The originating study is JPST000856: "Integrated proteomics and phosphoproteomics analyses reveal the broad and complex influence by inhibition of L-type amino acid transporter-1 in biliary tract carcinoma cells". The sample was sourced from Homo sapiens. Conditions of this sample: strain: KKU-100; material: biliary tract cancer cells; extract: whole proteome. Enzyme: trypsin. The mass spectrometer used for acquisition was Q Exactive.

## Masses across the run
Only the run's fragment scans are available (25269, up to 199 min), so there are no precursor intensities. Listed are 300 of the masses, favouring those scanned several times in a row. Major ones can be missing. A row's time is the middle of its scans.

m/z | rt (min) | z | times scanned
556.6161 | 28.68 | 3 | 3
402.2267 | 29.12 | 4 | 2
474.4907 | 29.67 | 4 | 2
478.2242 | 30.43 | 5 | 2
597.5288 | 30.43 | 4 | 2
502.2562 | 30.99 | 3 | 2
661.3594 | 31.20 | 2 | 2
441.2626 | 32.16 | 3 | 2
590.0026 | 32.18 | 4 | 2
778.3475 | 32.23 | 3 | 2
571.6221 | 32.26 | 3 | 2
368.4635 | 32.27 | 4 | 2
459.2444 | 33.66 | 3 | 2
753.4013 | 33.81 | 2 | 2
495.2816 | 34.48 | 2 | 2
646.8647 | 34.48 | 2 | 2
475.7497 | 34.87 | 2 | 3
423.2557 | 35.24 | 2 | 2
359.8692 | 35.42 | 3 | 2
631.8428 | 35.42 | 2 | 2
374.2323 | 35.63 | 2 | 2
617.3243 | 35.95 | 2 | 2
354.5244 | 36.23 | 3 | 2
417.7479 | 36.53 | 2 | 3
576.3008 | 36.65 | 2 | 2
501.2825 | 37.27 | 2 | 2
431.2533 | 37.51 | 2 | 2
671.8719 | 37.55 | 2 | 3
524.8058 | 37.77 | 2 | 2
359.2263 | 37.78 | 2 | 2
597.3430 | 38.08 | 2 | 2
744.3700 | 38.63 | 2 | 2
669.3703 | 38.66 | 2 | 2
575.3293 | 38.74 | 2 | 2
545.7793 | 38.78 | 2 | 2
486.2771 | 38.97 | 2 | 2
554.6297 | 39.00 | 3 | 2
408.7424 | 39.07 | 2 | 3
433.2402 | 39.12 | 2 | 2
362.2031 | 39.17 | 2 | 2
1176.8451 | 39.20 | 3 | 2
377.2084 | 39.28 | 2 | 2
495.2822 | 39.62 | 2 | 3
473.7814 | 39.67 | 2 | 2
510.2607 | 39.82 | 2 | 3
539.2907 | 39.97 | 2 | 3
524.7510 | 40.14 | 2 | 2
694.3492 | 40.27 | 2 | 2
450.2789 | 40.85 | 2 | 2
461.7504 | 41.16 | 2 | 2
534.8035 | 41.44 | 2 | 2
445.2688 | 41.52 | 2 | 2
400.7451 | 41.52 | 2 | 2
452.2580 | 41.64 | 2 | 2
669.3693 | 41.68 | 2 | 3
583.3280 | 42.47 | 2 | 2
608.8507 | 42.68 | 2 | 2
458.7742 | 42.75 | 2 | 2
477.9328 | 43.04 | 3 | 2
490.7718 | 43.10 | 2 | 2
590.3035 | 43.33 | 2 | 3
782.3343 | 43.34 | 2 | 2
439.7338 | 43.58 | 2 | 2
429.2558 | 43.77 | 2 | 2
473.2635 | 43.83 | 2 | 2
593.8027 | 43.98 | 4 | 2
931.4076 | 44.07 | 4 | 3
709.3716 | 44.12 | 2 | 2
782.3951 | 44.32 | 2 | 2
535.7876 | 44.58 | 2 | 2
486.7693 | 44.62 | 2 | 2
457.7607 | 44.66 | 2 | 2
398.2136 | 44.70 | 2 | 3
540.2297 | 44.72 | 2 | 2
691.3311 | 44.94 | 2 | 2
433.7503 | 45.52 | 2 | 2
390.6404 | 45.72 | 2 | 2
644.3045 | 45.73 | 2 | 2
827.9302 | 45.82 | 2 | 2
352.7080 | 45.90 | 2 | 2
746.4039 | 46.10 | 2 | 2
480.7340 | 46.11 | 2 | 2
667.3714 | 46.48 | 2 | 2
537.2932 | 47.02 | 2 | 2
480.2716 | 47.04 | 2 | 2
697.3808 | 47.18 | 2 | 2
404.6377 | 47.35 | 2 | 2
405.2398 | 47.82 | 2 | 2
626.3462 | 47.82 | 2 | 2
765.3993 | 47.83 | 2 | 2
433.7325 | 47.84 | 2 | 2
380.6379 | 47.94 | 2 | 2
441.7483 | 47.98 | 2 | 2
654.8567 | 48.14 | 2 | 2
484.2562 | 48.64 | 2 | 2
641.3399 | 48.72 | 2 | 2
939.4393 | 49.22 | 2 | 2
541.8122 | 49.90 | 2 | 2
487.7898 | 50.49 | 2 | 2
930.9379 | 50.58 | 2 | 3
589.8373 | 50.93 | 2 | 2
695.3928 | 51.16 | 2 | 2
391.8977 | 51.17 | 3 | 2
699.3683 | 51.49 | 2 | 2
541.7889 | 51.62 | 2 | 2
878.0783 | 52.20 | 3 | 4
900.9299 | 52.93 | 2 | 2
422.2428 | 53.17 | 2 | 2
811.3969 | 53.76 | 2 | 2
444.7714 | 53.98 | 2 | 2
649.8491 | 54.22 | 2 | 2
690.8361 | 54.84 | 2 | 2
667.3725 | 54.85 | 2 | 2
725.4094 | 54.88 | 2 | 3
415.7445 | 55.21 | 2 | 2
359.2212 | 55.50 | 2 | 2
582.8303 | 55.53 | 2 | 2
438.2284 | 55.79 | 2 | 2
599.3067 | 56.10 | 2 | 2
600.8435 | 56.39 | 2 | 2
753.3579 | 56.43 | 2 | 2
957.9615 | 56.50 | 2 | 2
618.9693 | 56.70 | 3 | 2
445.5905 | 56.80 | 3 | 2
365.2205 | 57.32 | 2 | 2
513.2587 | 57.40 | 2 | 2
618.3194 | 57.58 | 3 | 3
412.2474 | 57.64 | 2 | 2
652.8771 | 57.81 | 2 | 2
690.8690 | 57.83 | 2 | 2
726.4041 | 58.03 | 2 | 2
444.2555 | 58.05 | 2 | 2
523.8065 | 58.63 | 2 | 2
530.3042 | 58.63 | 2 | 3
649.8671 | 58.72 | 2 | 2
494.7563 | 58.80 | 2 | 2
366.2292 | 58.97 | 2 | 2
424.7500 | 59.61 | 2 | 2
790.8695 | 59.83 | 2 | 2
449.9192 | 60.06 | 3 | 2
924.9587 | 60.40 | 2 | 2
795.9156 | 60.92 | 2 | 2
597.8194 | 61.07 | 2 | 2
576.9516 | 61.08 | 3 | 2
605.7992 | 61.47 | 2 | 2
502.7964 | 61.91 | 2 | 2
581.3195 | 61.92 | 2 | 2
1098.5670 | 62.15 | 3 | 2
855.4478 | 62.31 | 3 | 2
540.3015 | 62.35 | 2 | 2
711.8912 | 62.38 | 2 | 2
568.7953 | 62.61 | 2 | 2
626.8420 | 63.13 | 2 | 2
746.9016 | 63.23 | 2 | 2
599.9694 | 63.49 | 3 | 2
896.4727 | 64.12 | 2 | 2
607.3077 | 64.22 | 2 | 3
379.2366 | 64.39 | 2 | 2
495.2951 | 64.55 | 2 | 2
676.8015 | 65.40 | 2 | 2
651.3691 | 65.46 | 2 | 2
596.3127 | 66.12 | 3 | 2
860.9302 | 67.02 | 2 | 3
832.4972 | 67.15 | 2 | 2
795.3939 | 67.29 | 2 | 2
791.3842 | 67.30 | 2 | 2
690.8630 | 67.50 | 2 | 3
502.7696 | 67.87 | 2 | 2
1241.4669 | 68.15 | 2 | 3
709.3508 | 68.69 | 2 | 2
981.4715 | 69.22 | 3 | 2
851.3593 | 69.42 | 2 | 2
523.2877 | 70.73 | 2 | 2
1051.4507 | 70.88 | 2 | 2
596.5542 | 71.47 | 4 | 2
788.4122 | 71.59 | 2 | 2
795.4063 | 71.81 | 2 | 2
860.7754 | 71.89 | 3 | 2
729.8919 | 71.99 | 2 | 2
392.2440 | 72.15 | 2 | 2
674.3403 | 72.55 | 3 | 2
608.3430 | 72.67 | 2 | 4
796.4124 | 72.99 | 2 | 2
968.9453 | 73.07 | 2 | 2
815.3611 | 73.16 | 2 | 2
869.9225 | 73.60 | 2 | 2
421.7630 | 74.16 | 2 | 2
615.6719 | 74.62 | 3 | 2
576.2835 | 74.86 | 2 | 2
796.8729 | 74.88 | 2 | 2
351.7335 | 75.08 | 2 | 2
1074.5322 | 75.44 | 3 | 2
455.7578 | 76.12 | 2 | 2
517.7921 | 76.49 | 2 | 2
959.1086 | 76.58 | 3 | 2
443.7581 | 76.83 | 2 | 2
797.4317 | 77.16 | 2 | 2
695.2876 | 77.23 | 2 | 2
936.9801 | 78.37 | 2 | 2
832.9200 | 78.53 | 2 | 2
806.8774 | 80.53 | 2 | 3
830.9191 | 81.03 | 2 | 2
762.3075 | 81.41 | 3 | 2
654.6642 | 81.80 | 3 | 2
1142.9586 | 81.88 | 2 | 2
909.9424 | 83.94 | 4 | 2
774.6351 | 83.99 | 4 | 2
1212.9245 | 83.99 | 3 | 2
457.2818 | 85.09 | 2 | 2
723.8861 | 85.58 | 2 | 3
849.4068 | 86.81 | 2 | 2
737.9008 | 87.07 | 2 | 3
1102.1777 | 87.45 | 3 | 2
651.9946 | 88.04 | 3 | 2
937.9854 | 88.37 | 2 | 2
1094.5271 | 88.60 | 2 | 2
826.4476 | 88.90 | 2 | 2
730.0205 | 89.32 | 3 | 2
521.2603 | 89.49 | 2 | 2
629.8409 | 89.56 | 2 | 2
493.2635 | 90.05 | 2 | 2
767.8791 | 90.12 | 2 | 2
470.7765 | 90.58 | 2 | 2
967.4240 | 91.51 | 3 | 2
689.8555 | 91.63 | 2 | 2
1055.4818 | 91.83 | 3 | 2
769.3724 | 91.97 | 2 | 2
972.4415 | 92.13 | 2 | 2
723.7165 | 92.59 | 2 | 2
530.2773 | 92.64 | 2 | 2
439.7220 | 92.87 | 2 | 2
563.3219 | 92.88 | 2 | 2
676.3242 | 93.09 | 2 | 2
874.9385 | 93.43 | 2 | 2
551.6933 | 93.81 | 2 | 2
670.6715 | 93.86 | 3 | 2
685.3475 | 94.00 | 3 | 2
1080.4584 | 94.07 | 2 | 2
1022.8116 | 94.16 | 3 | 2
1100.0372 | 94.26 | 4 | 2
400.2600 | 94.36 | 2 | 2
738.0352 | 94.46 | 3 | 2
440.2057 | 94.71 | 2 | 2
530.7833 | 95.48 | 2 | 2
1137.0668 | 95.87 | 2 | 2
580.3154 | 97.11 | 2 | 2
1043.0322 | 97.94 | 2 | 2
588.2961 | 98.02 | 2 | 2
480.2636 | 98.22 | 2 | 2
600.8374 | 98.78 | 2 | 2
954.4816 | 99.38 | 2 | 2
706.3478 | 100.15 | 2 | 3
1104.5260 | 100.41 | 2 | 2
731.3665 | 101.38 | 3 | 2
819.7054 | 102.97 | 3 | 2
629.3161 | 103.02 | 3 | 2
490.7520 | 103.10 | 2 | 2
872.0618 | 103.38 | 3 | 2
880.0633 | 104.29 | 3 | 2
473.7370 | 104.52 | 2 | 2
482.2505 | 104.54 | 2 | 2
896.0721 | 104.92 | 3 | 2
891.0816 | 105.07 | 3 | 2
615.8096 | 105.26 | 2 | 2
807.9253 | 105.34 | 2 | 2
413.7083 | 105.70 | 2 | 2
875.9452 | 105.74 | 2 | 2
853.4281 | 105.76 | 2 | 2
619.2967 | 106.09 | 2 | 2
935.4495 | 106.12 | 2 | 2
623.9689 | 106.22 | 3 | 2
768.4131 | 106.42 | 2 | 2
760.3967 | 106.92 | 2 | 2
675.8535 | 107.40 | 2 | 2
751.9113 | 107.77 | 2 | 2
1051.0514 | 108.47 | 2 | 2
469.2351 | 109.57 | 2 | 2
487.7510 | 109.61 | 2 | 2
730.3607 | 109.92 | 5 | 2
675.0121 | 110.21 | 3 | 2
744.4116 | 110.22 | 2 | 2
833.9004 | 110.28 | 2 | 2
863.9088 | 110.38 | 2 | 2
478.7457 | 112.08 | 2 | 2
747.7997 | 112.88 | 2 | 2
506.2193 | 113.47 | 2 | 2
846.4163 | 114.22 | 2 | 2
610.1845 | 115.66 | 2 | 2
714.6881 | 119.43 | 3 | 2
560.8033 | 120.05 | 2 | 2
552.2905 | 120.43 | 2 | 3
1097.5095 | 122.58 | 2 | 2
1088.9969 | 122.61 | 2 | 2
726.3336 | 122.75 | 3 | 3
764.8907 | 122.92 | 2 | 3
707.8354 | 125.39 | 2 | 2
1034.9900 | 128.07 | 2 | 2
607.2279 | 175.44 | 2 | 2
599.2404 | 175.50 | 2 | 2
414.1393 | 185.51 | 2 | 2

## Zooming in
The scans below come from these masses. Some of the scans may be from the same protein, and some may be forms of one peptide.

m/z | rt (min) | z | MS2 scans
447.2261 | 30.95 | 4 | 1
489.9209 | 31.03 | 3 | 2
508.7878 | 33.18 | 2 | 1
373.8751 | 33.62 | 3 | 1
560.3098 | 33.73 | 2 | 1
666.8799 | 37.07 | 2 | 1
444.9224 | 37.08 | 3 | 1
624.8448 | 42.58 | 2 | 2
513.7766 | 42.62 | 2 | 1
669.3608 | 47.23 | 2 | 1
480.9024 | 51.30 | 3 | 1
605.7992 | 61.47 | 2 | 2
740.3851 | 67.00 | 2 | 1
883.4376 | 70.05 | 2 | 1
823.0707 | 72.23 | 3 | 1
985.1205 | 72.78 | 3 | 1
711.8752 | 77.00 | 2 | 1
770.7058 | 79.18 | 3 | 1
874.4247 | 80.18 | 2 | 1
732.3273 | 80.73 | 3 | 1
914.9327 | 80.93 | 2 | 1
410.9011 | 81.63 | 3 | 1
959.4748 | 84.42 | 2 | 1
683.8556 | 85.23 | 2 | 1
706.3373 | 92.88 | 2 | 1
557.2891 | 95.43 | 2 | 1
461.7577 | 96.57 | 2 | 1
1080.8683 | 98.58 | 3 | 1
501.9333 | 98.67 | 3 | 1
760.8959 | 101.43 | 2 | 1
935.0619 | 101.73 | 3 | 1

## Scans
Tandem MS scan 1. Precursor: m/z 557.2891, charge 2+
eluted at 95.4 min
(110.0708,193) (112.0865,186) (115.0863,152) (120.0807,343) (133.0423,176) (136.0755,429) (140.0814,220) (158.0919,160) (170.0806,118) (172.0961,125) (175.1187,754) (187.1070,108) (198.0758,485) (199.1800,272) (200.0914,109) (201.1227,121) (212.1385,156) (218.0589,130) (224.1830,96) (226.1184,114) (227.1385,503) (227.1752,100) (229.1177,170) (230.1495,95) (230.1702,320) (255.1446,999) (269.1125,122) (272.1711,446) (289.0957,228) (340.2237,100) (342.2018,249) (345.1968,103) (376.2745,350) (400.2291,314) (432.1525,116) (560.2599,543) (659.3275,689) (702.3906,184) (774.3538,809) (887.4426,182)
Match: [+42.0106]-ALLDVC[+57.0215]GAPR - 99%
From: Proteasome subunit beta type-8 (PSMB8, P28062)
Fragment assignments: 255.14 (y2-17), 774.35 (y7), 175.12 (y1), 659.33 (y6), 560.26 (y5), 227.14 (b2), 272.17 (y2), 400.23 (y4), 199.18 (int. LL-28), 342.20 (int. LLD), 289.10 (int. C[+57.0215]GA), 112.09 (R-17 immonium), 887.44 (y8), 133.04 (C(cam) immonium), 229.12 (int. LD), 158.09 (y1-17), 218.06 (int. C[+57.0215]G), 201.12 (int. LD-28), 432.15 (int. DVC[+57.0215]G), 226.12 (int. GAP), 227.18 (int. LL), 340.22 (b3)

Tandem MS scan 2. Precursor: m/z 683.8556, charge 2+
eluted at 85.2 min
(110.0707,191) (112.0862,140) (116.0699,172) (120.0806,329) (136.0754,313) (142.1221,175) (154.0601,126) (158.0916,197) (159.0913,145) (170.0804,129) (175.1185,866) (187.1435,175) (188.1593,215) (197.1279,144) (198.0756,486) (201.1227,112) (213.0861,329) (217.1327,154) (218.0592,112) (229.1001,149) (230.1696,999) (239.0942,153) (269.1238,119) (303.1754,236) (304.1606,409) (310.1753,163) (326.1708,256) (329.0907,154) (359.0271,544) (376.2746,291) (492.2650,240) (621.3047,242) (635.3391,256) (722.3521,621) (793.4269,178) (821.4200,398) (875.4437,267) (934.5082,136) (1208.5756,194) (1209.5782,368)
Match: [+229.1629]-FDETVIEER - 99%
From: Ribosomal protein S6 kinase delta-1 (RPS6KC1, Q96S38)
Fragment assignments: 230.17 (whole tag), 175.12 (y1), 722.35 (b4), 304.16 (y2), 821.42 (b5), 120.08 (F immonium), 875.44 (y7), 621.30 (b3), 492.27 (b2), 158.09 (y1-17), 793.43 (a5), 112.09 (R-17 immonium), 934.51 (b6)

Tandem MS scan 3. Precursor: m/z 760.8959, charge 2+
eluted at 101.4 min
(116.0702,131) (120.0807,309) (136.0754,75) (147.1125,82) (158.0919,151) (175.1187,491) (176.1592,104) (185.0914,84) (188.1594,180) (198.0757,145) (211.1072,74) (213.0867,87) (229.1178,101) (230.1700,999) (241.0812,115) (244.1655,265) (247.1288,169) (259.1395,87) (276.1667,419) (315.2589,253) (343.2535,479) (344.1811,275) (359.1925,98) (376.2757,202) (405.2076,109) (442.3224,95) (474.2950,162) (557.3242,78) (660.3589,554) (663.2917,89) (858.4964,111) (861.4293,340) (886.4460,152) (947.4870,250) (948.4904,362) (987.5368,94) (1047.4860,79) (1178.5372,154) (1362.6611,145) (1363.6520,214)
Match: [+229.1629]-LMADVVEEETR - 99%
From: mRNA-decapping enzyme 1A (DCP1A, Q9NPI6)
Fragment assignments: 230.17 (whole tag), 660.36 (b4), 175.12 (y1), 343.25 (b1), 276.17 (y2), 861.43 (y7), 315.26 (a1), 474.30 (b2), 1178.54 (y10), 158.09 (y1-17), 858.50 (b6), 405.21 (y3), 229.12 (int. VE), 987.54 (b7), 663.29 (y5), 259.14 (y2-17), 1047.49 (y9), 211.11 (int. VE-18)

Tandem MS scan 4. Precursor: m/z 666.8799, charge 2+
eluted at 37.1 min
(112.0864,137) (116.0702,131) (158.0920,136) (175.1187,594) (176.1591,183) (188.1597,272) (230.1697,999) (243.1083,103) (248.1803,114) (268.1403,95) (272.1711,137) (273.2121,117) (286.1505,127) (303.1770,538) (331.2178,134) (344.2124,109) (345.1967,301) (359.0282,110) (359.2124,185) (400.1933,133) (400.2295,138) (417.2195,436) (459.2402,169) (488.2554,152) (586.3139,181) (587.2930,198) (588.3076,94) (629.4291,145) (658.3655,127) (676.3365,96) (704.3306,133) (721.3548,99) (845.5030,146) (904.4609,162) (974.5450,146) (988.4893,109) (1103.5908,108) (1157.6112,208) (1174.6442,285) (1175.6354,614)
Match: [+229.1629]-EESEK[+229.1629]PR - 98%
From: Chromobox protein homolog 1 (CBX1, P83916)
Fragment assignments: 230.17 (whole tag), 175.12 (y1), 359.21 (b1), 488.26 (b2), 845.50 (y5), 974.55 (y6), 629.43 (y3), 272.17 (y2), 112.09 (R-17 immonium), 158.09 (y1-17), 331.22 (a1), 704.33 (b4), 658.37 (precursor-17^2), 676.34 (a4)

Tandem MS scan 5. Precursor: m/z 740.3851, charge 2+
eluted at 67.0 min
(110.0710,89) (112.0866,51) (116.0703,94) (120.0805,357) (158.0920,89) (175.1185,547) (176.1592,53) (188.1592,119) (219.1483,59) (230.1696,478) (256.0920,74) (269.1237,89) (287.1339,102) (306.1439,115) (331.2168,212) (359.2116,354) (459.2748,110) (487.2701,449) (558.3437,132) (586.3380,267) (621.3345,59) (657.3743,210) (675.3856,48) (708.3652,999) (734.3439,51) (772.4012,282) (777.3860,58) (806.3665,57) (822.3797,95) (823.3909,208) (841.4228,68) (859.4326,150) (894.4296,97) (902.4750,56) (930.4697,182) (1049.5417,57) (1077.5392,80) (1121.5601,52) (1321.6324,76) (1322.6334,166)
Match: not identified

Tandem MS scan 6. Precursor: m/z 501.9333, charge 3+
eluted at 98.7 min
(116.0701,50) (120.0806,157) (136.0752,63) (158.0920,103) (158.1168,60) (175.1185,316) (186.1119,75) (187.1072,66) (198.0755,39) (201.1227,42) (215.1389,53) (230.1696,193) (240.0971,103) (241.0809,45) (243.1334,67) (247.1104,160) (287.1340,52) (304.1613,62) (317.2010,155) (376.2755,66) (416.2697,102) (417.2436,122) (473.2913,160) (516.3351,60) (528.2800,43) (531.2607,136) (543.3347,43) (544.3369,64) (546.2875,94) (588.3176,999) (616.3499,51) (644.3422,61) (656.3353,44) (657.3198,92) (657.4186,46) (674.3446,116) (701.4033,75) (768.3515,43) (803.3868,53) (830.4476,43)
Match: [+229.1629]-SVGDIEQELER - 99%
From: Breakpoint cluster region protein (BCR, P11274)
Fragment assignments: 588.32 (b4), 175.12 (y1), 230.17 (whole tag), 473.29 (b3), 317.20 (b1), 417.24 (y3), 674.34 (y5), 158.09 (y1-17), 416.27 (b2), 546.29 (y4), 657.32 (y5-17), 701.40 (b5), 243.13 (int. IE), 304.16 (y2), 215.14 (int. IE-28), 803.39 (y6), 287.13 (y2-17), 656.34 (y5-18), 830.45 (b6), 528.28 (y4-18)

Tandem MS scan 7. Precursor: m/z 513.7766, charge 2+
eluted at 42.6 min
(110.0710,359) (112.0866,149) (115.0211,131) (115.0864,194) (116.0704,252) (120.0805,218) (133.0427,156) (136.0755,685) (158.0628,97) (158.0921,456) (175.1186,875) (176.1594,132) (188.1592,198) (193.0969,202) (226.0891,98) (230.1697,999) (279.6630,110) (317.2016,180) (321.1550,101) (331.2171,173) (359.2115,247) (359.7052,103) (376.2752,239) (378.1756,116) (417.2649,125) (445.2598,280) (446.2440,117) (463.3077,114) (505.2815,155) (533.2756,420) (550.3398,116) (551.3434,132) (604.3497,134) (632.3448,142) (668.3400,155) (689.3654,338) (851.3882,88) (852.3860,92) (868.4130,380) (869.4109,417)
Match: [+229.1629]-ESSVGYR - 99%
From: Ras and Rab interactor 1 (RIN1, Q13671)
Fragment assignments: 230.17 (whole tag), 175.12 (y1), 136.08 (Y immonium), 158.09 (y1-17), 533.28 (b3), 689.37 (b5), 359.21 (b1), 331.22 (a1), 505.28 (a3), 668.34 (y6), 112.09 (R-17 immonium), 632.34 (b4), 604.35 (a4), 446.24 (b2), 378.18 (y3-17), 321.16 (y2-17)

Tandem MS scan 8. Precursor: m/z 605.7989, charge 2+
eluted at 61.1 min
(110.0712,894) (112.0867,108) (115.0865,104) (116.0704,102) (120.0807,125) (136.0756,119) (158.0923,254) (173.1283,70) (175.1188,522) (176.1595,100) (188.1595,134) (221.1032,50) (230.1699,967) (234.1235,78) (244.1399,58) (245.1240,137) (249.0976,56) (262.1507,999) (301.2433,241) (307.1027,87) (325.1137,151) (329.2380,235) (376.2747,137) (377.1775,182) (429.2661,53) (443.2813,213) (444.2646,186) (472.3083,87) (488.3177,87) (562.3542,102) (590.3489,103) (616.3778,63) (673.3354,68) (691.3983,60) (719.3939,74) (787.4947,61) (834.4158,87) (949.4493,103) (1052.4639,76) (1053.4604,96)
Match: [+229.1629]-VNFEDDSR - 99%
From: Protein transport protein Sec31A (SEC31A, O94979)
Fragment assignments: 262.15 (y2), 230.17 (whole tag), 175.12 (y1), 158.09 (y1-17), 301.24 (a1), 329.24 (b1), 443.28 (b2), 377.18 (y3), 245.12 (y2-17), 120.08 (F immonium), 112.09 (R-17 immonium), 590.35 (b3), 949.45 (b6), 562.35 (a3), 834.42 (b5), 719.39 (b4), 691.40 (a4), 244.14 (y2-18)

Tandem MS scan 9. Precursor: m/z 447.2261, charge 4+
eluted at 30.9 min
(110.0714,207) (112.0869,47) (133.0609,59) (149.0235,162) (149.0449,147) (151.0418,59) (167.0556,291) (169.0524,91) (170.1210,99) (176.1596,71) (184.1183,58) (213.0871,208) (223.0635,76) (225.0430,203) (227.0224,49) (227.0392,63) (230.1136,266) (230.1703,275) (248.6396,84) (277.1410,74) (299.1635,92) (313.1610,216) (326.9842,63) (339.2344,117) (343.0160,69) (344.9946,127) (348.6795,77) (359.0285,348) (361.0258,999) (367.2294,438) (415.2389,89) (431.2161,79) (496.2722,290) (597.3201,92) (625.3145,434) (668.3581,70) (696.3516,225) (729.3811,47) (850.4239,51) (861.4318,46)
Match: [+229.1629]-HEEAPGHRPTTNPN - 99%
From: Cysteine and glycine-rich protein 1 (CSRP1, P21291)
Fragment assignments: 367.23 (b1), 625.31 (b3), 496.27 (b2), 230.17 (whole tag), 230.11 (y2), 696.35 (b4), 313.16 (b3^2), 213.09 (y2-17), 110.07 (H immonium), 339.23 (a1), 597.32 (a3), 248.64 (b2^2), 348.68 (b4^2), 668.36 (a4), 133.06 (y1), 184.12 (b1^2), 850.42 (b6), 112.09 (R-17 immonium)

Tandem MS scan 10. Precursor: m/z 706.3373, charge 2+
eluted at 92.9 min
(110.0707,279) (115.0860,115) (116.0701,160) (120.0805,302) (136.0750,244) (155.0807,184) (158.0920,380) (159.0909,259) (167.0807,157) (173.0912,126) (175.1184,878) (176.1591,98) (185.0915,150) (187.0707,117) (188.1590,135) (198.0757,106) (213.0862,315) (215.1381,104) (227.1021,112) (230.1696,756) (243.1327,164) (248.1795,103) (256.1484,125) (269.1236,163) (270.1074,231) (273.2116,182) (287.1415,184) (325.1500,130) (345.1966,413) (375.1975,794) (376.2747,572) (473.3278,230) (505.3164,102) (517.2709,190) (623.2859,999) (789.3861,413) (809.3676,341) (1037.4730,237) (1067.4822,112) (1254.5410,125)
Match: [+229.1629]-DYDWIN[+0.9840]AER - 98%
From: Structural maintenance of chromosomes protein 2 (SMC2, O95347)
Fragment assignments: 623.29 (b3), 175.12 (y1), 375.20 (y3), 230.17 (whole tag), 345.20 (b1), 789.39 (y6), 158.09 (y1-17), 809.37 (b4), 159.09 (W immonium), 136.08 (Y immonium), 1037.47 (b6), 187.07 (int. N[+0.9840]A), 1067.48 (y8)

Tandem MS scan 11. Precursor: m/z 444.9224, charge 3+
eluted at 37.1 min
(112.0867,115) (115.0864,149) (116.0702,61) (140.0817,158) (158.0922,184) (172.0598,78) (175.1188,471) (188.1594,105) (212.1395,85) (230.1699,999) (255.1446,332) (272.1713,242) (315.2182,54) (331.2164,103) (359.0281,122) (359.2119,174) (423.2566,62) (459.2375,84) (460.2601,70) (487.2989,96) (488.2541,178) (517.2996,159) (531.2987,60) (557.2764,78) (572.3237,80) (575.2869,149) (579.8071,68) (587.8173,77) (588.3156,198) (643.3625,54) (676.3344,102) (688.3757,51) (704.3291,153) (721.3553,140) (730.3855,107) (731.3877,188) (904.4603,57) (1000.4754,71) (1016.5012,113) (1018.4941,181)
Same neutral mass as scan 4, at another charge and at about the same time. Recurring here: scan 4's b1, b2, b4, y1 and y2.
Match: [+229.1629]-EESEK[+229.1629]PR - 99%
From: Chromobox protein homolog 1 (CBX1, P83916)
Fragment assignments: 230.17 (whole tag), 175.12 (y1), 255.14 (y2-17), 272.17 (y2), 158.09 (y1-17), 488.25 (b2), 359.21 (b1), 704.33 (b4), 575.29 (b3), 112.09 (R-17 immonium), 331.22 (a1), 676.33 (a4), 557.28 (b3-18), 460.26 (a2), 423.26 (y5^2), 531.30 (b5^2), 315.22 (y3^2)

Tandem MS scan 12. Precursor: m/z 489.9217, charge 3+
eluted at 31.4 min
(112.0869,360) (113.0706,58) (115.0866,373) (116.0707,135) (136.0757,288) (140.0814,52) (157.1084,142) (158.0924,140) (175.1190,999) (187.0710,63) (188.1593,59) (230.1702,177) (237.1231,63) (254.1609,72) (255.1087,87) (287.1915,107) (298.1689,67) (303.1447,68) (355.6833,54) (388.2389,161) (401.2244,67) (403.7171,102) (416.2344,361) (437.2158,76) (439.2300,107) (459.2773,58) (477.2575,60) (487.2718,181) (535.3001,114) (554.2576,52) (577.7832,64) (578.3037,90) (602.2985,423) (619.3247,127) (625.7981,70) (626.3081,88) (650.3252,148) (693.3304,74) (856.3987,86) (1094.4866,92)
Match: [+229.1629]-GEADRDTYRR - 99%
From: Small ribosomal subunit protein eS10 (RPS10, P46783)
Fragment assignments: 175.12 (y1), 602.30 (b4), 416.23 (b2), 112.09 (R-17 immonium), 136.08 (Y immonium), 487.27 (b3), 230.17 (whole tag), 388.24 (a2), 157.11 (y1-18), 158.09 (y1-17), 287.19 (b1), 578.30 (y4-17), 856.40 (b6-17), 437.22 (b6^2), 693.33 (y5-17), 298.17 (y4^2), 187.07 (int. AD), 477.26 (y3-17), 459.28 (a3), 355.68 (y5^2)

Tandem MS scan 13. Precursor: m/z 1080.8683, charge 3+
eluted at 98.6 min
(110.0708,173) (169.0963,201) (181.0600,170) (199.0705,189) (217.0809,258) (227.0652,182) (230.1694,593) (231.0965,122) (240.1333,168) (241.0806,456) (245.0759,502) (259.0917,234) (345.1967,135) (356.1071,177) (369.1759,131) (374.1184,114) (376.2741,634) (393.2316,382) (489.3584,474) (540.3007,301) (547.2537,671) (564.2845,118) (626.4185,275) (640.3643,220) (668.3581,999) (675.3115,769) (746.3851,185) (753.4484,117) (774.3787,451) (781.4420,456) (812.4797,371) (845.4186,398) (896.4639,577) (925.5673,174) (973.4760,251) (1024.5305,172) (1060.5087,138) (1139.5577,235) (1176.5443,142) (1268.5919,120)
Match: [+229.1629]-DSDQVAQSDGEESPAAEEQLLGEHIK[+229.1629] - 90%
From: Protein transport protein Sec31A (SEC31A, O94979)
Fragment assignments: 675.31 (b4), 547.25 (b3), 376.27 (y1), 230.17 (whole tag), 489.36 (y2), 241.08 (int. EE-18), 774.38 (b5), 845.42 (b6), 812.48 (y5), 626.42 (y3), 217.08 (int. ES), 973.48 (b7), 259.09 (int. EE), 169.10 (int. PA), 199.07 (int. ES-18), 746.39 (a5), 925.57 (y6), 110.07 (H immonium), 1024.53 (y17-18^2), 240.13 (int. PAA), 1060.51 (b8), 345.20 (b1), 369.18 (int. PAAE), 231.10 (int. EE-28)

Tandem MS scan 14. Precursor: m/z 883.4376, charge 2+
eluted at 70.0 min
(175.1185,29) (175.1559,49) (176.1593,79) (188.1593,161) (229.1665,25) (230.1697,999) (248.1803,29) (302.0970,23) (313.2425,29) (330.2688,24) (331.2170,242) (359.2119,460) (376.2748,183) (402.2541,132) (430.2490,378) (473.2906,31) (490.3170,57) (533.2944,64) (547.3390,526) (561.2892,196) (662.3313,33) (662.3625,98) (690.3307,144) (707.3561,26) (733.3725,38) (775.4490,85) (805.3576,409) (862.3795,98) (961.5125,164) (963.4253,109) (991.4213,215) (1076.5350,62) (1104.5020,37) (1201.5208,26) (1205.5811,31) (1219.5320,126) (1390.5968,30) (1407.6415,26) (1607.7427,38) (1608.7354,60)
Match: [+229.1629]-EAMEDGEIDGNK[+229.1629] - 99%
From: Nucleolin (NCL, P19338)
Fragment assignments: 230.17 (whole tag), 547.34 (y3), 359.21 (b1), 805.36 (b5), 430.25 (b2), 331.22 (a1), 991.42 (b7), 561.29 (b3), 376.27 (y1), 961.51 (y7), 690.33 (b4), 402.25 (a2), 1219.53 (b9), 963.43 (a7), 862.38 (b6), 662.36 (y4), 775.45 (y5), 533.29 (a3), 1076.54 (y8), 490.32 (y2), 1104.50 (b8), 1205.58 (y9), 473.29 (y2-17), 1390.60 (b11), 1201.52 (b9-18), 302.10 (int. EDG)

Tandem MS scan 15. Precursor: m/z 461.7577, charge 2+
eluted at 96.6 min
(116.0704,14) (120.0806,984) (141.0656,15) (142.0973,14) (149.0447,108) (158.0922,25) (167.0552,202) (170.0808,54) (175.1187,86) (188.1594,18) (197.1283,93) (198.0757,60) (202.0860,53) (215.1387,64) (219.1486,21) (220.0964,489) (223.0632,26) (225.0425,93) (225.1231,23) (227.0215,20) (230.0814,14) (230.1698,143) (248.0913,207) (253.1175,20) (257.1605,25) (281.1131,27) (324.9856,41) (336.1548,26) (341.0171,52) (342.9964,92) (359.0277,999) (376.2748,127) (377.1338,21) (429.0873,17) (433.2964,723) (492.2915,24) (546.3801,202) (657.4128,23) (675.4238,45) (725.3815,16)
Match: no confident match

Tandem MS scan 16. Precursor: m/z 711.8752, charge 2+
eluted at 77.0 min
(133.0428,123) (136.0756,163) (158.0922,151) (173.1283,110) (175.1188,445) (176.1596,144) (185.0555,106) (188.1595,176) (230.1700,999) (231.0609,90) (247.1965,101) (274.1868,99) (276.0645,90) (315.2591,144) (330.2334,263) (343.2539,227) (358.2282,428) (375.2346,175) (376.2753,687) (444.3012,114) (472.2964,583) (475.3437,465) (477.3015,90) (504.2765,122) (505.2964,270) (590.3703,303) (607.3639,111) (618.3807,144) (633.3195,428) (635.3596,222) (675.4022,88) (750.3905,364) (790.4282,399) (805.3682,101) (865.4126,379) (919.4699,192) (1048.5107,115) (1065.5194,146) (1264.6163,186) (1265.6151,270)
Match: [+229.1629]-QFLGEY[+79.9663]K[+229.1629] - 98%
From: Serine/threonine-protein kinase SMG1 (SMG1, Q96Q15)
Fragment assignments: 230.17 (whole tag), 376.28 (y1), 358.23 (b1), 505.30 (b2), 330.23 (a1), 136.08 (Y immonium), 1065.52 (y6), 618.38 (b3), 805.37 (y4), 477.30 (a2), 675.40 (b4)

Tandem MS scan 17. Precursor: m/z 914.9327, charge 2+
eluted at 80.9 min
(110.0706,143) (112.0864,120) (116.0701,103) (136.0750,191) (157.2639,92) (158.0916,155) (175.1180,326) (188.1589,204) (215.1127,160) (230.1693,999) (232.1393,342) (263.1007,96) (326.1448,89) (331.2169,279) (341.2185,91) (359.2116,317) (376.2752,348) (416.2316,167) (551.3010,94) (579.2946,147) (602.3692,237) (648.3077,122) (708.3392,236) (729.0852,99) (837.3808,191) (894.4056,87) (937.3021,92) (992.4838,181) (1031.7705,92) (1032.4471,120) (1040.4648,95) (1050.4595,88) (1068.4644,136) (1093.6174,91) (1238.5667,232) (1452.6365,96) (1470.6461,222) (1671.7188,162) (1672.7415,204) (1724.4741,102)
Match: [+229.1629]-EGYEEGSSLGVMEGR - 99%
From: Protein LTO1 homolog (LTO1, Q8WV07)
Fragment assignments: 230.17 (whole tag), 232.14 (y2), 175.12 (y1), 359.21 (b1), 331.22 (a1), 708.34 (b4), 1238.57 (b10), 1470.65 (y14), 136.08 (Y immonium), 837.38 (b5), 992.48 (y10), 416.23 (b2), 215.11 (y2-17), 158.09 (y1-17), 579.29 (b3), 1068.46 (b8), 648.31 (y6), 112.09 (R-17 immonium), 1452.64 (y14-18), 1040.46 (a8), 551.30 (a3), 1050.46 (b8-18), 894.41 (b6)

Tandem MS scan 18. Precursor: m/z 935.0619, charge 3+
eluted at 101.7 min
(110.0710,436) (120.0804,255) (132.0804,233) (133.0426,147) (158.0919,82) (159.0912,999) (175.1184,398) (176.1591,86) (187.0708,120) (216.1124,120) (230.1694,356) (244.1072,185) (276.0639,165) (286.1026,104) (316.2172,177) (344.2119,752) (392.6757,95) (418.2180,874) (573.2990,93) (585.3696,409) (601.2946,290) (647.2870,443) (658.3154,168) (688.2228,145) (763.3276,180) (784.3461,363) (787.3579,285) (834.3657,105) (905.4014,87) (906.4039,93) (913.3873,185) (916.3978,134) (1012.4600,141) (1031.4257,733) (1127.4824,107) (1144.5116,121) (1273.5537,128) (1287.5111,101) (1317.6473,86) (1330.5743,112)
Match: [+229.1629]-NPC[+57.0215]GEEDLEGWC[+57.0215]DVEHGGDGWR - 99%
From: F-box only protein 2 (FBXO2, Q9UK22)
Fragment assignments: 159.09 (W immonium), 418.22 (y3), 344.21 (b1), 1031.43 (b7), 647.29 (y6), 110.07 (H immonium), 175.12 (y1), 784.35 (y7), 230.17 (whole tag), 601.29 (b3), 787.36 (b5), 913.39 (y8), 244.11 (int. GW), 316.22 (a1), 658.32 (b4), 276.06 (int. C[+57.0215]D), 133.04 (C(cam) immonium), 688.22 (int. PC[+57.0215]GEED), 1012.46 (y9), 916.40 (b6), 1273.55 (b9), 1144.51 (b8), 187.07 (int. GE), 216.11 (int. GW-28), 1330.57 (b10), 1127.48 (y10), 1287.51 (y11), 392.68 (y7^2), 573.30 (a3), 158.09 (y1-17)

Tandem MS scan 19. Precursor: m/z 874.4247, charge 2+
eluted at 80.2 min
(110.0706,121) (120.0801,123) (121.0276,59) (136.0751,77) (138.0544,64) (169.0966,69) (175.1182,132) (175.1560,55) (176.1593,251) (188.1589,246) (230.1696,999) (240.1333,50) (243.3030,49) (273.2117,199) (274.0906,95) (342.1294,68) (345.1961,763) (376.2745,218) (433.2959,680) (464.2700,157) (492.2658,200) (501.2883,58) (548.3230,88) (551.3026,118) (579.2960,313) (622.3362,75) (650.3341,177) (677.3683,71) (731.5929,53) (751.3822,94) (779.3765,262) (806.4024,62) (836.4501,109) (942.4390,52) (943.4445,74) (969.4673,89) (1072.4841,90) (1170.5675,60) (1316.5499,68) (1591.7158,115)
Match: [+229.1629]-DFSAEYEEDGK[+229.1629] - 99%
From: Apolipoprotein B-100 (APOB, P04114)
Fragment assignments: 230.17 (whole tag), 345.20 (b1), 433.30 (y2), 579.30 (b3), 779.38 (b5), 376.27 (y1), 492.27 (b2), 650.33 (b4), 464.27 (a2), 120.08 (F immonium), 551.30 (a3), 751.38 (a5), 969.47 (y6), 548.32 (y3), 136.08 (Y immonium), 622.34 (a4), 677.37 (y4), 806.40 (y5), 942.44 (b6)

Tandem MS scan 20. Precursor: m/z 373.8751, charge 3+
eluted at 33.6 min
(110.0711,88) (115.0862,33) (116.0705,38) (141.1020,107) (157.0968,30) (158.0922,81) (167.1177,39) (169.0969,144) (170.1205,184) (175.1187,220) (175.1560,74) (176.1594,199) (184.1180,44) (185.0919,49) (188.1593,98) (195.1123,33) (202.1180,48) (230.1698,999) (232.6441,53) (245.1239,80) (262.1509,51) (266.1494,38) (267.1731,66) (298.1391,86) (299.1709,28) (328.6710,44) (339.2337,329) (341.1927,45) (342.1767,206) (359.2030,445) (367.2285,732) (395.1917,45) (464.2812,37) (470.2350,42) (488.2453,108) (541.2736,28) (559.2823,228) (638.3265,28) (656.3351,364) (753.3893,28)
Match: [+229.1629]-HPPAEPSR - 99%
From: Procollagen galactosyltransferase 1 (COLGALT1, Q8NBJ5)
Fragment assignments: 230.17 (whole tag), 367.23 (b1), 359.20 (y3), 656.34 (y6), 339.23 (a1), 559.28 (y5), 175.12 (y1), 342.18 (y3-17), 169.10 (int. PA), 488.25 (y4), 141.10 (int. PA-28), 110.07 (H immonium), 298.14 (int. PAE), 158.09 (y1-17), 245.12 (y2-17), 232.64 (b2^2), 262.15 (y2), 185.09 (int. PS), 395.19 (int. PPAE), 341.19 (y3-18), 184.12 (b1^2), 328.67 (y6^2), 470.24 (y4-18), 167.12 (int. PP-28), 266.15 (int. PPA), 464.28 (b2), 195.11 (int. PP), 157.10 (int. PS-28), 638.33 (y6-18), 753.39 (y7), 541.27 (y5-18)

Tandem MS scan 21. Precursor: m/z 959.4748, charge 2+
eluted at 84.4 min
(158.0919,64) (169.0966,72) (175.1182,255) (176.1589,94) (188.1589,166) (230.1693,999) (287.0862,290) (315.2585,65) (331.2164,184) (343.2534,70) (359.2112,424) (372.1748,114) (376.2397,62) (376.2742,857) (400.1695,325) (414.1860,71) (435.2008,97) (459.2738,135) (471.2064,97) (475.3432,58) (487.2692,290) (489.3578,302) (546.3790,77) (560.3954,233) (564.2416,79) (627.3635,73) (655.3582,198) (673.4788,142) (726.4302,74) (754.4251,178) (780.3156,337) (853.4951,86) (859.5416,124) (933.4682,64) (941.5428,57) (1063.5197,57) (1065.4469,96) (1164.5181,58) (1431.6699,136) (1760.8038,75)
Match: [+229.1629]-EQPAVVGLDSEEMER - 99%
From: mRNA-decapping enzyme 1A (DCP1A, Q9NPI6)
Fragment assignments: 230.17 (whole tag), 359.21 (b1), 780.32 (y6), 487.27 (b2), 175.12 (y1), 655.36 (b4), 331.22 (a1), 754.43 (b5), 1431.67 (y13), 459.27 (a2), 435.20 (y3), 1065.45 (y9), 853.50 (b6), 564.24 (y4), 726.43 (a5), 627.36 (a4), 158.09 (y1-17), 1164.52 (y10)

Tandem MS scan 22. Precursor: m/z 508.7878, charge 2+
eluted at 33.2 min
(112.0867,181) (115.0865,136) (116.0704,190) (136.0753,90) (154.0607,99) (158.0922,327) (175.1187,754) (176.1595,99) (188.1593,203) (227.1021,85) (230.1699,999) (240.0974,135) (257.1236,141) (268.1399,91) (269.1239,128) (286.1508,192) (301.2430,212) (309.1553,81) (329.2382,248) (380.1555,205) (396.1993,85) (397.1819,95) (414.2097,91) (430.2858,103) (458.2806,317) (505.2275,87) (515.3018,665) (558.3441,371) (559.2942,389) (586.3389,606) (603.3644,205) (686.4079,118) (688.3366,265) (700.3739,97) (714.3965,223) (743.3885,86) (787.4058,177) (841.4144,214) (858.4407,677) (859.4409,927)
Match: [+229.1629]-VEGAQQR - 99%
From: Proton-transporting V-type ATPase complex assembly regulator TMEM9 (TMEM9, Q9P0T7)
Fragment assignments: 230.17 (whole tag), 175.12 (y1), 515.30 (b3), 586.34 (b4), 559.29 (y5), 558.34 (a4), 158.09 (y1-17), 458.28 (b2), 688.34 (y6), 329.24 (b1), 714.40 (b5), 301.24 (a1), 286.15 (y2-17), 112.09 (R-17 immonium), 257.12 (int. QQ), 430.29 (a2), 414.21 (y3-17)

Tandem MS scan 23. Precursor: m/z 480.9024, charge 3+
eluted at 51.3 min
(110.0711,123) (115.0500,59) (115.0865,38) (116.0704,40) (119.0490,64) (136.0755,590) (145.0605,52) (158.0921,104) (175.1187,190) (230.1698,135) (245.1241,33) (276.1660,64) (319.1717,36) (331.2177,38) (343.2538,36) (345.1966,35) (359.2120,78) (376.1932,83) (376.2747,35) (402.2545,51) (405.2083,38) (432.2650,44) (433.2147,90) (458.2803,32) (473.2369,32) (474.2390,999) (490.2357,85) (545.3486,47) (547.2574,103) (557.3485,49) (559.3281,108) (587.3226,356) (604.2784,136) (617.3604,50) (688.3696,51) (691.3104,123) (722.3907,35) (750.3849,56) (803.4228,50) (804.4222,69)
Match: [+229.1629]-EDIYSGGGGGGSR - 99%
From: Heterogeneous nuclear ribonucleoprotein A0 (HNRNPA0, Q13151)
Fragment assignments: 474.24 (b2), 136.08 (Y immonium), 587.32 (b3), 175.12 (y1), 604.28 (y8), 230.17 (whole tag), 691.31 (y9), 559.33 (a3), 158.09 (y1-17), 547.26 (y7), 433.21 (y5), 490.24 (y6), 376.19 (y4), 359.21 (b1), 115.05 (int. GG), 750.38 (b4), 145.06 (int. SG), 331.22 (a1), 319.17 (y3), 722.39 (a4), 245.12 (y2-17)

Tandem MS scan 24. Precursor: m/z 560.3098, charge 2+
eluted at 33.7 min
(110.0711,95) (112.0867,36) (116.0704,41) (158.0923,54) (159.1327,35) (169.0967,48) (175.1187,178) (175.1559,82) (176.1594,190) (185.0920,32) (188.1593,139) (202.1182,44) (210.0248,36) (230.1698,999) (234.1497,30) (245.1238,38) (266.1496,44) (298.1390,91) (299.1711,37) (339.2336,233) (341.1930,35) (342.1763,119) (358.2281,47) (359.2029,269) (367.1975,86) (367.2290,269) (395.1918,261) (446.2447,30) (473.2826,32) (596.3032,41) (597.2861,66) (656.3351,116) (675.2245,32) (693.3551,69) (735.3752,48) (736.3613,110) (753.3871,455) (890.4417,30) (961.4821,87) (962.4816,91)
The same neutral mass as scan 20, at another charge and at about the same time. The peaks in common include scan 20's b1, y1, y3, y6 and y7.
Match: [+229.1629]-HPPAEPSR - 99%
From: Procollagen galactosyltransferase 1 (COLGALT1, Q8NBJ5)
Fragment assignments: 230.17 (whole tag), 753.39 (y7), 367.23 (b1), 359.20 (y3), 395.19 (int. PPAE), 339.23 (a1), 175.12 (y1), 342.18 (y3-17), 656.34 (y6), 736.36 (y7-17), 110.07 (H immonium), 298.14 (int. PAE), 158.09 (y1-17), 169.10 (int. PA), 735.38 (y7-18), 266.15 (int. PPA), 245.12 (y2-17), 112.09 (R-17 immonium), 341.19 (y3-18), 185.09 (int. PS)

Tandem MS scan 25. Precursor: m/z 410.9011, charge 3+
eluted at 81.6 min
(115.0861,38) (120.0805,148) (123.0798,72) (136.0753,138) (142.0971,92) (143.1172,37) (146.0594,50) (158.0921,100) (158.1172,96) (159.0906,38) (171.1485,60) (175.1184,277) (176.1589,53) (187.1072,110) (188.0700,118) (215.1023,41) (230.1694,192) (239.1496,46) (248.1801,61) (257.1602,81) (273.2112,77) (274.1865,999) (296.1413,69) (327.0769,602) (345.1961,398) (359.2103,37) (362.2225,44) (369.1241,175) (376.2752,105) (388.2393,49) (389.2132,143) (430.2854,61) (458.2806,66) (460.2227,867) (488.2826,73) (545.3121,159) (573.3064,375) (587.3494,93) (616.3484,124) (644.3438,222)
Match: [+229.1629]-N[+0.9840]DLAVVDVR - 99%
From: Nucleolin (NCL, P19338)
Fragment assignments: 274.19 (y2), 460.22 (b2), 345.20 (b1), 573.31 (b3), 175.12 (y1), 644.34 (b4), 230.17 (whole tag), 545.31 (a3), 389.21 (y3), 616.35 (a4), 187.11 (int. VD-28), 158.09 (y1-17), 587.35 (y5), 257.16 (y2-17), 488.28 (y4), 215.10 (int. VD)

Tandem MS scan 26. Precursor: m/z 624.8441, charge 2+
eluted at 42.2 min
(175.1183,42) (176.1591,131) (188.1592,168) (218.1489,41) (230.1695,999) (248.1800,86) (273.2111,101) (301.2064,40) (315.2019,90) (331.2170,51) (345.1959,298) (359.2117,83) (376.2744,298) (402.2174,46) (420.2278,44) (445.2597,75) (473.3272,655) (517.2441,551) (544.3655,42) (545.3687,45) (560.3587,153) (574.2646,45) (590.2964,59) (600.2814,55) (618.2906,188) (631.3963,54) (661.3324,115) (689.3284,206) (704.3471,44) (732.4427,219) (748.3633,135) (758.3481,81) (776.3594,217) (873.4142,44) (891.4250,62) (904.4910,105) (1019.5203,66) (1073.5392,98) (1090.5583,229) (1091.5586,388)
Match: [+229.1629]-EAEDGAAK[+229.1629] - 50%
From: Structural maintenance of chromosomes protein 2 (SMC2, O95347), if the peptide is right
Fragment assignments: 230.17 (whole tag), 376.27 (y1), 359.21 (b1), 331.22 (a1), 873.41 (b7)

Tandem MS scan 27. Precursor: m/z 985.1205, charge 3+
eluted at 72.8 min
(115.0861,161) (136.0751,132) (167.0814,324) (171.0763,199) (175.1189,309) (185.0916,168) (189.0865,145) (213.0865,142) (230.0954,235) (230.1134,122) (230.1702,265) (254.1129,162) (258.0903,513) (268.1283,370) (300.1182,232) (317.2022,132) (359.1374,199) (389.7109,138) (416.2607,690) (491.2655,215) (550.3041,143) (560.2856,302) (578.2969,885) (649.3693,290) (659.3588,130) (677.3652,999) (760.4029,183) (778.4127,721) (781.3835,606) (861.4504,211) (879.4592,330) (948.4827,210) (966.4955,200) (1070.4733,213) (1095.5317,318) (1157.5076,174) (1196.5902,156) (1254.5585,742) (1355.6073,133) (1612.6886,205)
Match: [+229.1629]-SGGELYIDYEEEEMETVEQSTQR via the M+2 peak - 50% / [+229.1629]-RPDGC[+57.0215]GVC[+57.0215]GGDDSTC[+57.0215]RLVSGNLTDR - 15%
Different peptides fit this precursor.
From: KN motif and ankyrin repeat domain-containing protein 1 (KANK1, Q14678), if the peptide is right
Fragment assignments (first sequence): 175.12 (y1), 560.29 (b4), 230.17 (whole tag), 491.27 (y4), 948.48 (y8), 136.08 (Y immonium), 317.20 (b1)

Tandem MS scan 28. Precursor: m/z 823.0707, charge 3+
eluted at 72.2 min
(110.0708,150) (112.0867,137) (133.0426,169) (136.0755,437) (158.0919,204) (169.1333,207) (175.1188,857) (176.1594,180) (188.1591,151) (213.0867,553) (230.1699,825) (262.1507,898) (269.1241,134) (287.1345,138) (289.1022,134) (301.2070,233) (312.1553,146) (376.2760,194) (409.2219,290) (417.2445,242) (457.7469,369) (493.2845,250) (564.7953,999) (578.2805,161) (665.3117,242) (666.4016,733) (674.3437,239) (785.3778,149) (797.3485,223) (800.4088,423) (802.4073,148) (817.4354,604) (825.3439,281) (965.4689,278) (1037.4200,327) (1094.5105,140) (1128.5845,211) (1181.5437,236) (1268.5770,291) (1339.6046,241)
Match: [+229.1629]-RQ[+0.9840]TSGGPVDASSEYQQELER - 95%
From: ATP synthase peripheral stalk subunit F6, mitochondrial (ATP5PF, P18859)
Fragment assignments: 564.80 (b9^2), 175.12 (y1), 230.17 (whole tag), 817.44 (b6), 136.08 (Y immonium), 800.41 (b6-17), 457.75 (b7^2), 1268.58 (y10), 409.22 (b6^2), 965.47 (y7), 417.24 (y3), 1339.60 (y11), 674.34 (y5), 1181.54 (y9), 1128.58 (b9), 158.09 (y1-17), 785.38 (y6-17), 802.41 (y6), 312.16 (int. PVD), 1094.51 (y8), 287.13 (y2-17), 112.09 (R-17 immonium)

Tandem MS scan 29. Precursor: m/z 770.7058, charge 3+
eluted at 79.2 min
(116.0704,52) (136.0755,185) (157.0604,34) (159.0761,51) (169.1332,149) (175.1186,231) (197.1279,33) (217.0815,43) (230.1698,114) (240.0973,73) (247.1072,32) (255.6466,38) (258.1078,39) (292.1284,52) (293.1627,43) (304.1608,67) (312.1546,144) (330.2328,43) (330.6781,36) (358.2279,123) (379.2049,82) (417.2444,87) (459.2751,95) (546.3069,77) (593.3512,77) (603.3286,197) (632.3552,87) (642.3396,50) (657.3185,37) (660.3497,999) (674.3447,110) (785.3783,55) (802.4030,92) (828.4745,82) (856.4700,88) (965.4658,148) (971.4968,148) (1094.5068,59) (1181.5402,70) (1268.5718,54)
Compared with scan 28, the neutral mass is about 157.09 Da lighter. Shared peaks include that scan's y1, y3, y5, y6, y7, y8, y9 and y10. Shifted by that mass: scan 28's b6 to 660.35 (b5 here), b9 to 971.50 (b8 here).
Match: [+229.1629]-QTSGGPVDASSEYQQELER - 99%
From: ATP synthase peripheral stalk subunit F6, mitochondrial (ATP5PF, P18859)
Fragment assignments: 660.35 (b5), 175.12 (y1), 603.33 (b4), 136.08 (Y immonium), 169.13 (int. PV-28), 971.50 (b8), 965.47 (y7), 312.15 (int. PVD), 358.23 (b1), 230.17 (whole tag), 674.34 (y5), 459.28 (b2), 802.40 (y6), 856.47 (b7), 632.36 (a5), 417.24 (y3), 828.47 (a7), 546.31 (b3), 240.10 (int. QE-18), 1181.54 (y9), 304.16 (y2), 1094.51 (y8), 785.38 (y6-17), 1268.57 (y10), 292.13 (int. YQ), 159.08 (int. AS), 642.34 (b5-18), 330.23 (a1), 217.08 (int. SE), 258.11 (int. QE), 657.32 (y5-17), 197.13 (int. PV)

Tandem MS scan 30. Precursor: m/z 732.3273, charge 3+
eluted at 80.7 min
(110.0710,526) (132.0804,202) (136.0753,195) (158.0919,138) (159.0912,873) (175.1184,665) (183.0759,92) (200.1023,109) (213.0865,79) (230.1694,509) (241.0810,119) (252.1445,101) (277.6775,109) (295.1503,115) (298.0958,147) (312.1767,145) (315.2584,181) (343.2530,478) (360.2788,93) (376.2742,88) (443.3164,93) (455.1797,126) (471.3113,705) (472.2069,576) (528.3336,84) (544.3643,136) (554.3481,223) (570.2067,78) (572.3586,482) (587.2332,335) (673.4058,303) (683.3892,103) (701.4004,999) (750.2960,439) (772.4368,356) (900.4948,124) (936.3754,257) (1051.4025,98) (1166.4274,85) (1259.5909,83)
Match: [+229.1629]-LQTEAQEDDWYDC[+57.0215]HR - 99%
From: Probable ATP-dependent RNA helicase DDX20 (DDX20, Q9UHI6)
Fragment assignments: 701.40 (b4), 159.09 (W immonium), 471.31 (b2), 175.12 (y1), 472.21 (y3), 110.07 (H immonium), 230.17 (whole tag), 572.36 (b3), 343.25 (b1), 750.30 (y5), 772.44 (b5), 587.23 (y4), 673.41 (a4), 936.38 (y6), 554.35 (b3-18), 136.08 (Y immonium), 315.26 (a1), 298.10 (int. C[+57.0215]H), 312.18 (y2), 158.09 (y1-17), 544.36 (a3), 455.18 (y3-17), 900.49 (b6), 295.15 (y2-17), 200.10 (int. AQ), 683.39 (b4-18), 1051.40 (y7), 443.32 (a2), 1166.43 (y8), 1259.59 (b9), 570.21 (y4-17)

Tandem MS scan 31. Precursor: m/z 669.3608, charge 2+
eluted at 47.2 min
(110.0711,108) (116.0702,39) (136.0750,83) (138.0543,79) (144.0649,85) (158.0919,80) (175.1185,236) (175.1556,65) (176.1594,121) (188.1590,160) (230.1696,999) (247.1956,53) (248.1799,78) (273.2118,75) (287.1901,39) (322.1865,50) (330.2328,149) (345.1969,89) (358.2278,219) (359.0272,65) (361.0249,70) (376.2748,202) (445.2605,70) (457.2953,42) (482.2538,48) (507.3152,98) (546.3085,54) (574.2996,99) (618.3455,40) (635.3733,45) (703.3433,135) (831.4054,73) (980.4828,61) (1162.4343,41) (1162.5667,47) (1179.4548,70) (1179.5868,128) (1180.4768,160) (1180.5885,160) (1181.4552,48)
Match: [+229.1629]-QSEEQMK[+229.1629] - 99%
From: Probable ATP-dependent RNA helicase DDX20 (DDX20, Q9UHI6)
Fragment assignments: 230.17 (whole tag), 358.23 (b1), 376.27 (y1), 330.23 (a1), 703.34 (b4), 574.30 (b3), 507.32 (y2), 831.41 (b5), 445.26 (b2), 980.48 (y6), 546.31 (a3), 635.37 (y3), 618.35 (y3-17)

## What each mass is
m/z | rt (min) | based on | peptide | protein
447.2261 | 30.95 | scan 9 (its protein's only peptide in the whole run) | [+229.1629]-HEEAPGHRPTTNPN | CSRP1 (rests on one peptide)
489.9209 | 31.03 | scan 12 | [+229.1629]-GEADRDTYRR | RPS10
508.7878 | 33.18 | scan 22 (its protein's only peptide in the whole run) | [+229.1629]-VEGAQQR | TMEM9 (rests on one peptide)
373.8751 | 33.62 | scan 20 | [+229.1629]-HPPAEPSR | COLGALT1
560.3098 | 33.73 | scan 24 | [+229.1629]-HPPAEPSR | COLGALT1
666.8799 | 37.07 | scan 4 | [+229.1629]-EESEK[+229.1629]PR | CBX1
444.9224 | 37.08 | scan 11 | [+229.1629]-EESEK[+229.1629]PR | CBX1
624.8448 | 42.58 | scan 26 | [+229.1629]-EAEDGAAK[+229.1629] (only a guess) | SMC2, if the peptide is right
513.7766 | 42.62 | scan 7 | [+229.1629]-ESSVGYR | RIN1
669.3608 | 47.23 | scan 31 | [+229.1629]-QSEEQMK[+229.1629] | DDX20
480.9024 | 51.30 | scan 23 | [+229.1629]-EDIYSGGGGGGSR | HNRNPA0
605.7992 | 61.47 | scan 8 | [+229.1629]-VNFEDDSR | SEC31A
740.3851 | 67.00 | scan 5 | no label | -
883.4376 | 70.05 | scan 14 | [+229.1629]-EAMEDGEIDGNK[+229.1629] | NCL
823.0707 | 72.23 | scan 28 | [+229.1629]-RQ[+0.9840]TSGGPVDASSEYQQELER | ATP5PF
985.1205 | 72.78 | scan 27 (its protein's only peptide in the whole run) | [+229.1629]-SGGELYIDYEEEEMETVEQSTQR via the M+2 peak (uncertain) | KANK1, if the peptide is right (rests on one peptide)
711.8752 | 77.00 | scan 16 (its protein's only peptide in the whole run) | [+229.1629]-QFLGEY[+79.9663]K[+229.1629] | SMG1 (rests on one peptide)
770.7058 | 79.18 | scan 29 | [+229.1629]-QTSGGPVDASSEYQQELER | ATP5PF
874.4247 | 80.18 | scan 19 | [+229.1629]-DFSAEYEEDGK[+229.1629] | APOB
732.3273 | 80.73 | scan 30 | [+229.1629]-LQTEAQEDDWYDC[+57.0215]HR | DDX20
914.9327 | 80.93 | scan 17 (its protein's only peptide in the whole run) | [+229.1629]-EGYEEGSSLGVMEGR | LTO1 (rests on one peptide)
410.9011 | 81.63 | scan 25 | [+229.1629]-N[+0.9840]DLAVVDVR | NCL
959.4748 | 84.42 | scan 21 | [+229.1629]-EQPAVVGLDSEEMER | DCP1A
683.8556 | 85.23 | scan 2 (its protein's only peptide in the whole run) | [+229.1629]-FDETVIEER | RPS6KC1 (rests on one peptide)
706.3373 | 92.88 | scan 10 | [+229.1629]-DYDWIN[+0.9840]AER | SMC2
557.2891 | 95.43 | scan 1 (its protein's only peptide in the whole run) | [+42.0106]-ALLDVC[+57.0215]GAPR | PSMB8 (rests on one peptide)
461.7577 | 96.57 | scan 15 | no label | -
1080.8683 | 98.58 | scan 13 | [+229.1629]-DSDQVAQSDGEESPAAEEQLLGEHIK[+229.1629] | SEC31A
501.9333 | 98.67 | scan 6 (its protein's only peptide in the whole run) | [+229.1629]-SVGDIEQELER | BCR (rests on one peptide)
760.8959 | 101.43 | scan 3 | [+229.1629]-LMADVVEEETR | DCP1A
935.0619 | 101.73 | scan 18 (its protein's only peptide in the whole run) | [+229.1629]-NPC[+57.0215]GEEDLEGWC[+57.0215]DVEHGGDGWR | FBXO2 (rests on one peptide)

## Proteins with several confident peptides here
- Scans 3 and 21: 2 peptides of mRNA-decapping enzyme 1A (DCP1A, Q9NPI6). These scans cover residues 121-131 and 230-244 of its 582 residues.
- Scans 8 and 13: 2 peptides of Protein transport protein Sec31A (SEC31A, O94979). These scans cover residues 479-486 and 520-545 of its 1220 residues.
- Scans 14 and 25: 2 peptides of Nucleolin (NCL, P19338). These scans cover residues 334-342 and 628-639 of its 710 residues.
- Scans 28 and 29: 2 peptides of ATP synthase peripheral stalk subunit F6, mitochondrial (ATP5PF, P18859). These scans cover residues 54-73 of its 108 residues.
- Scans 30 and 31: 2 peptides of Probable ATP-dependent RNA helicase DDX20 (DDX20, Q9UHI6). These scans cover residues 541-547 and 746-760 of its 824 residues.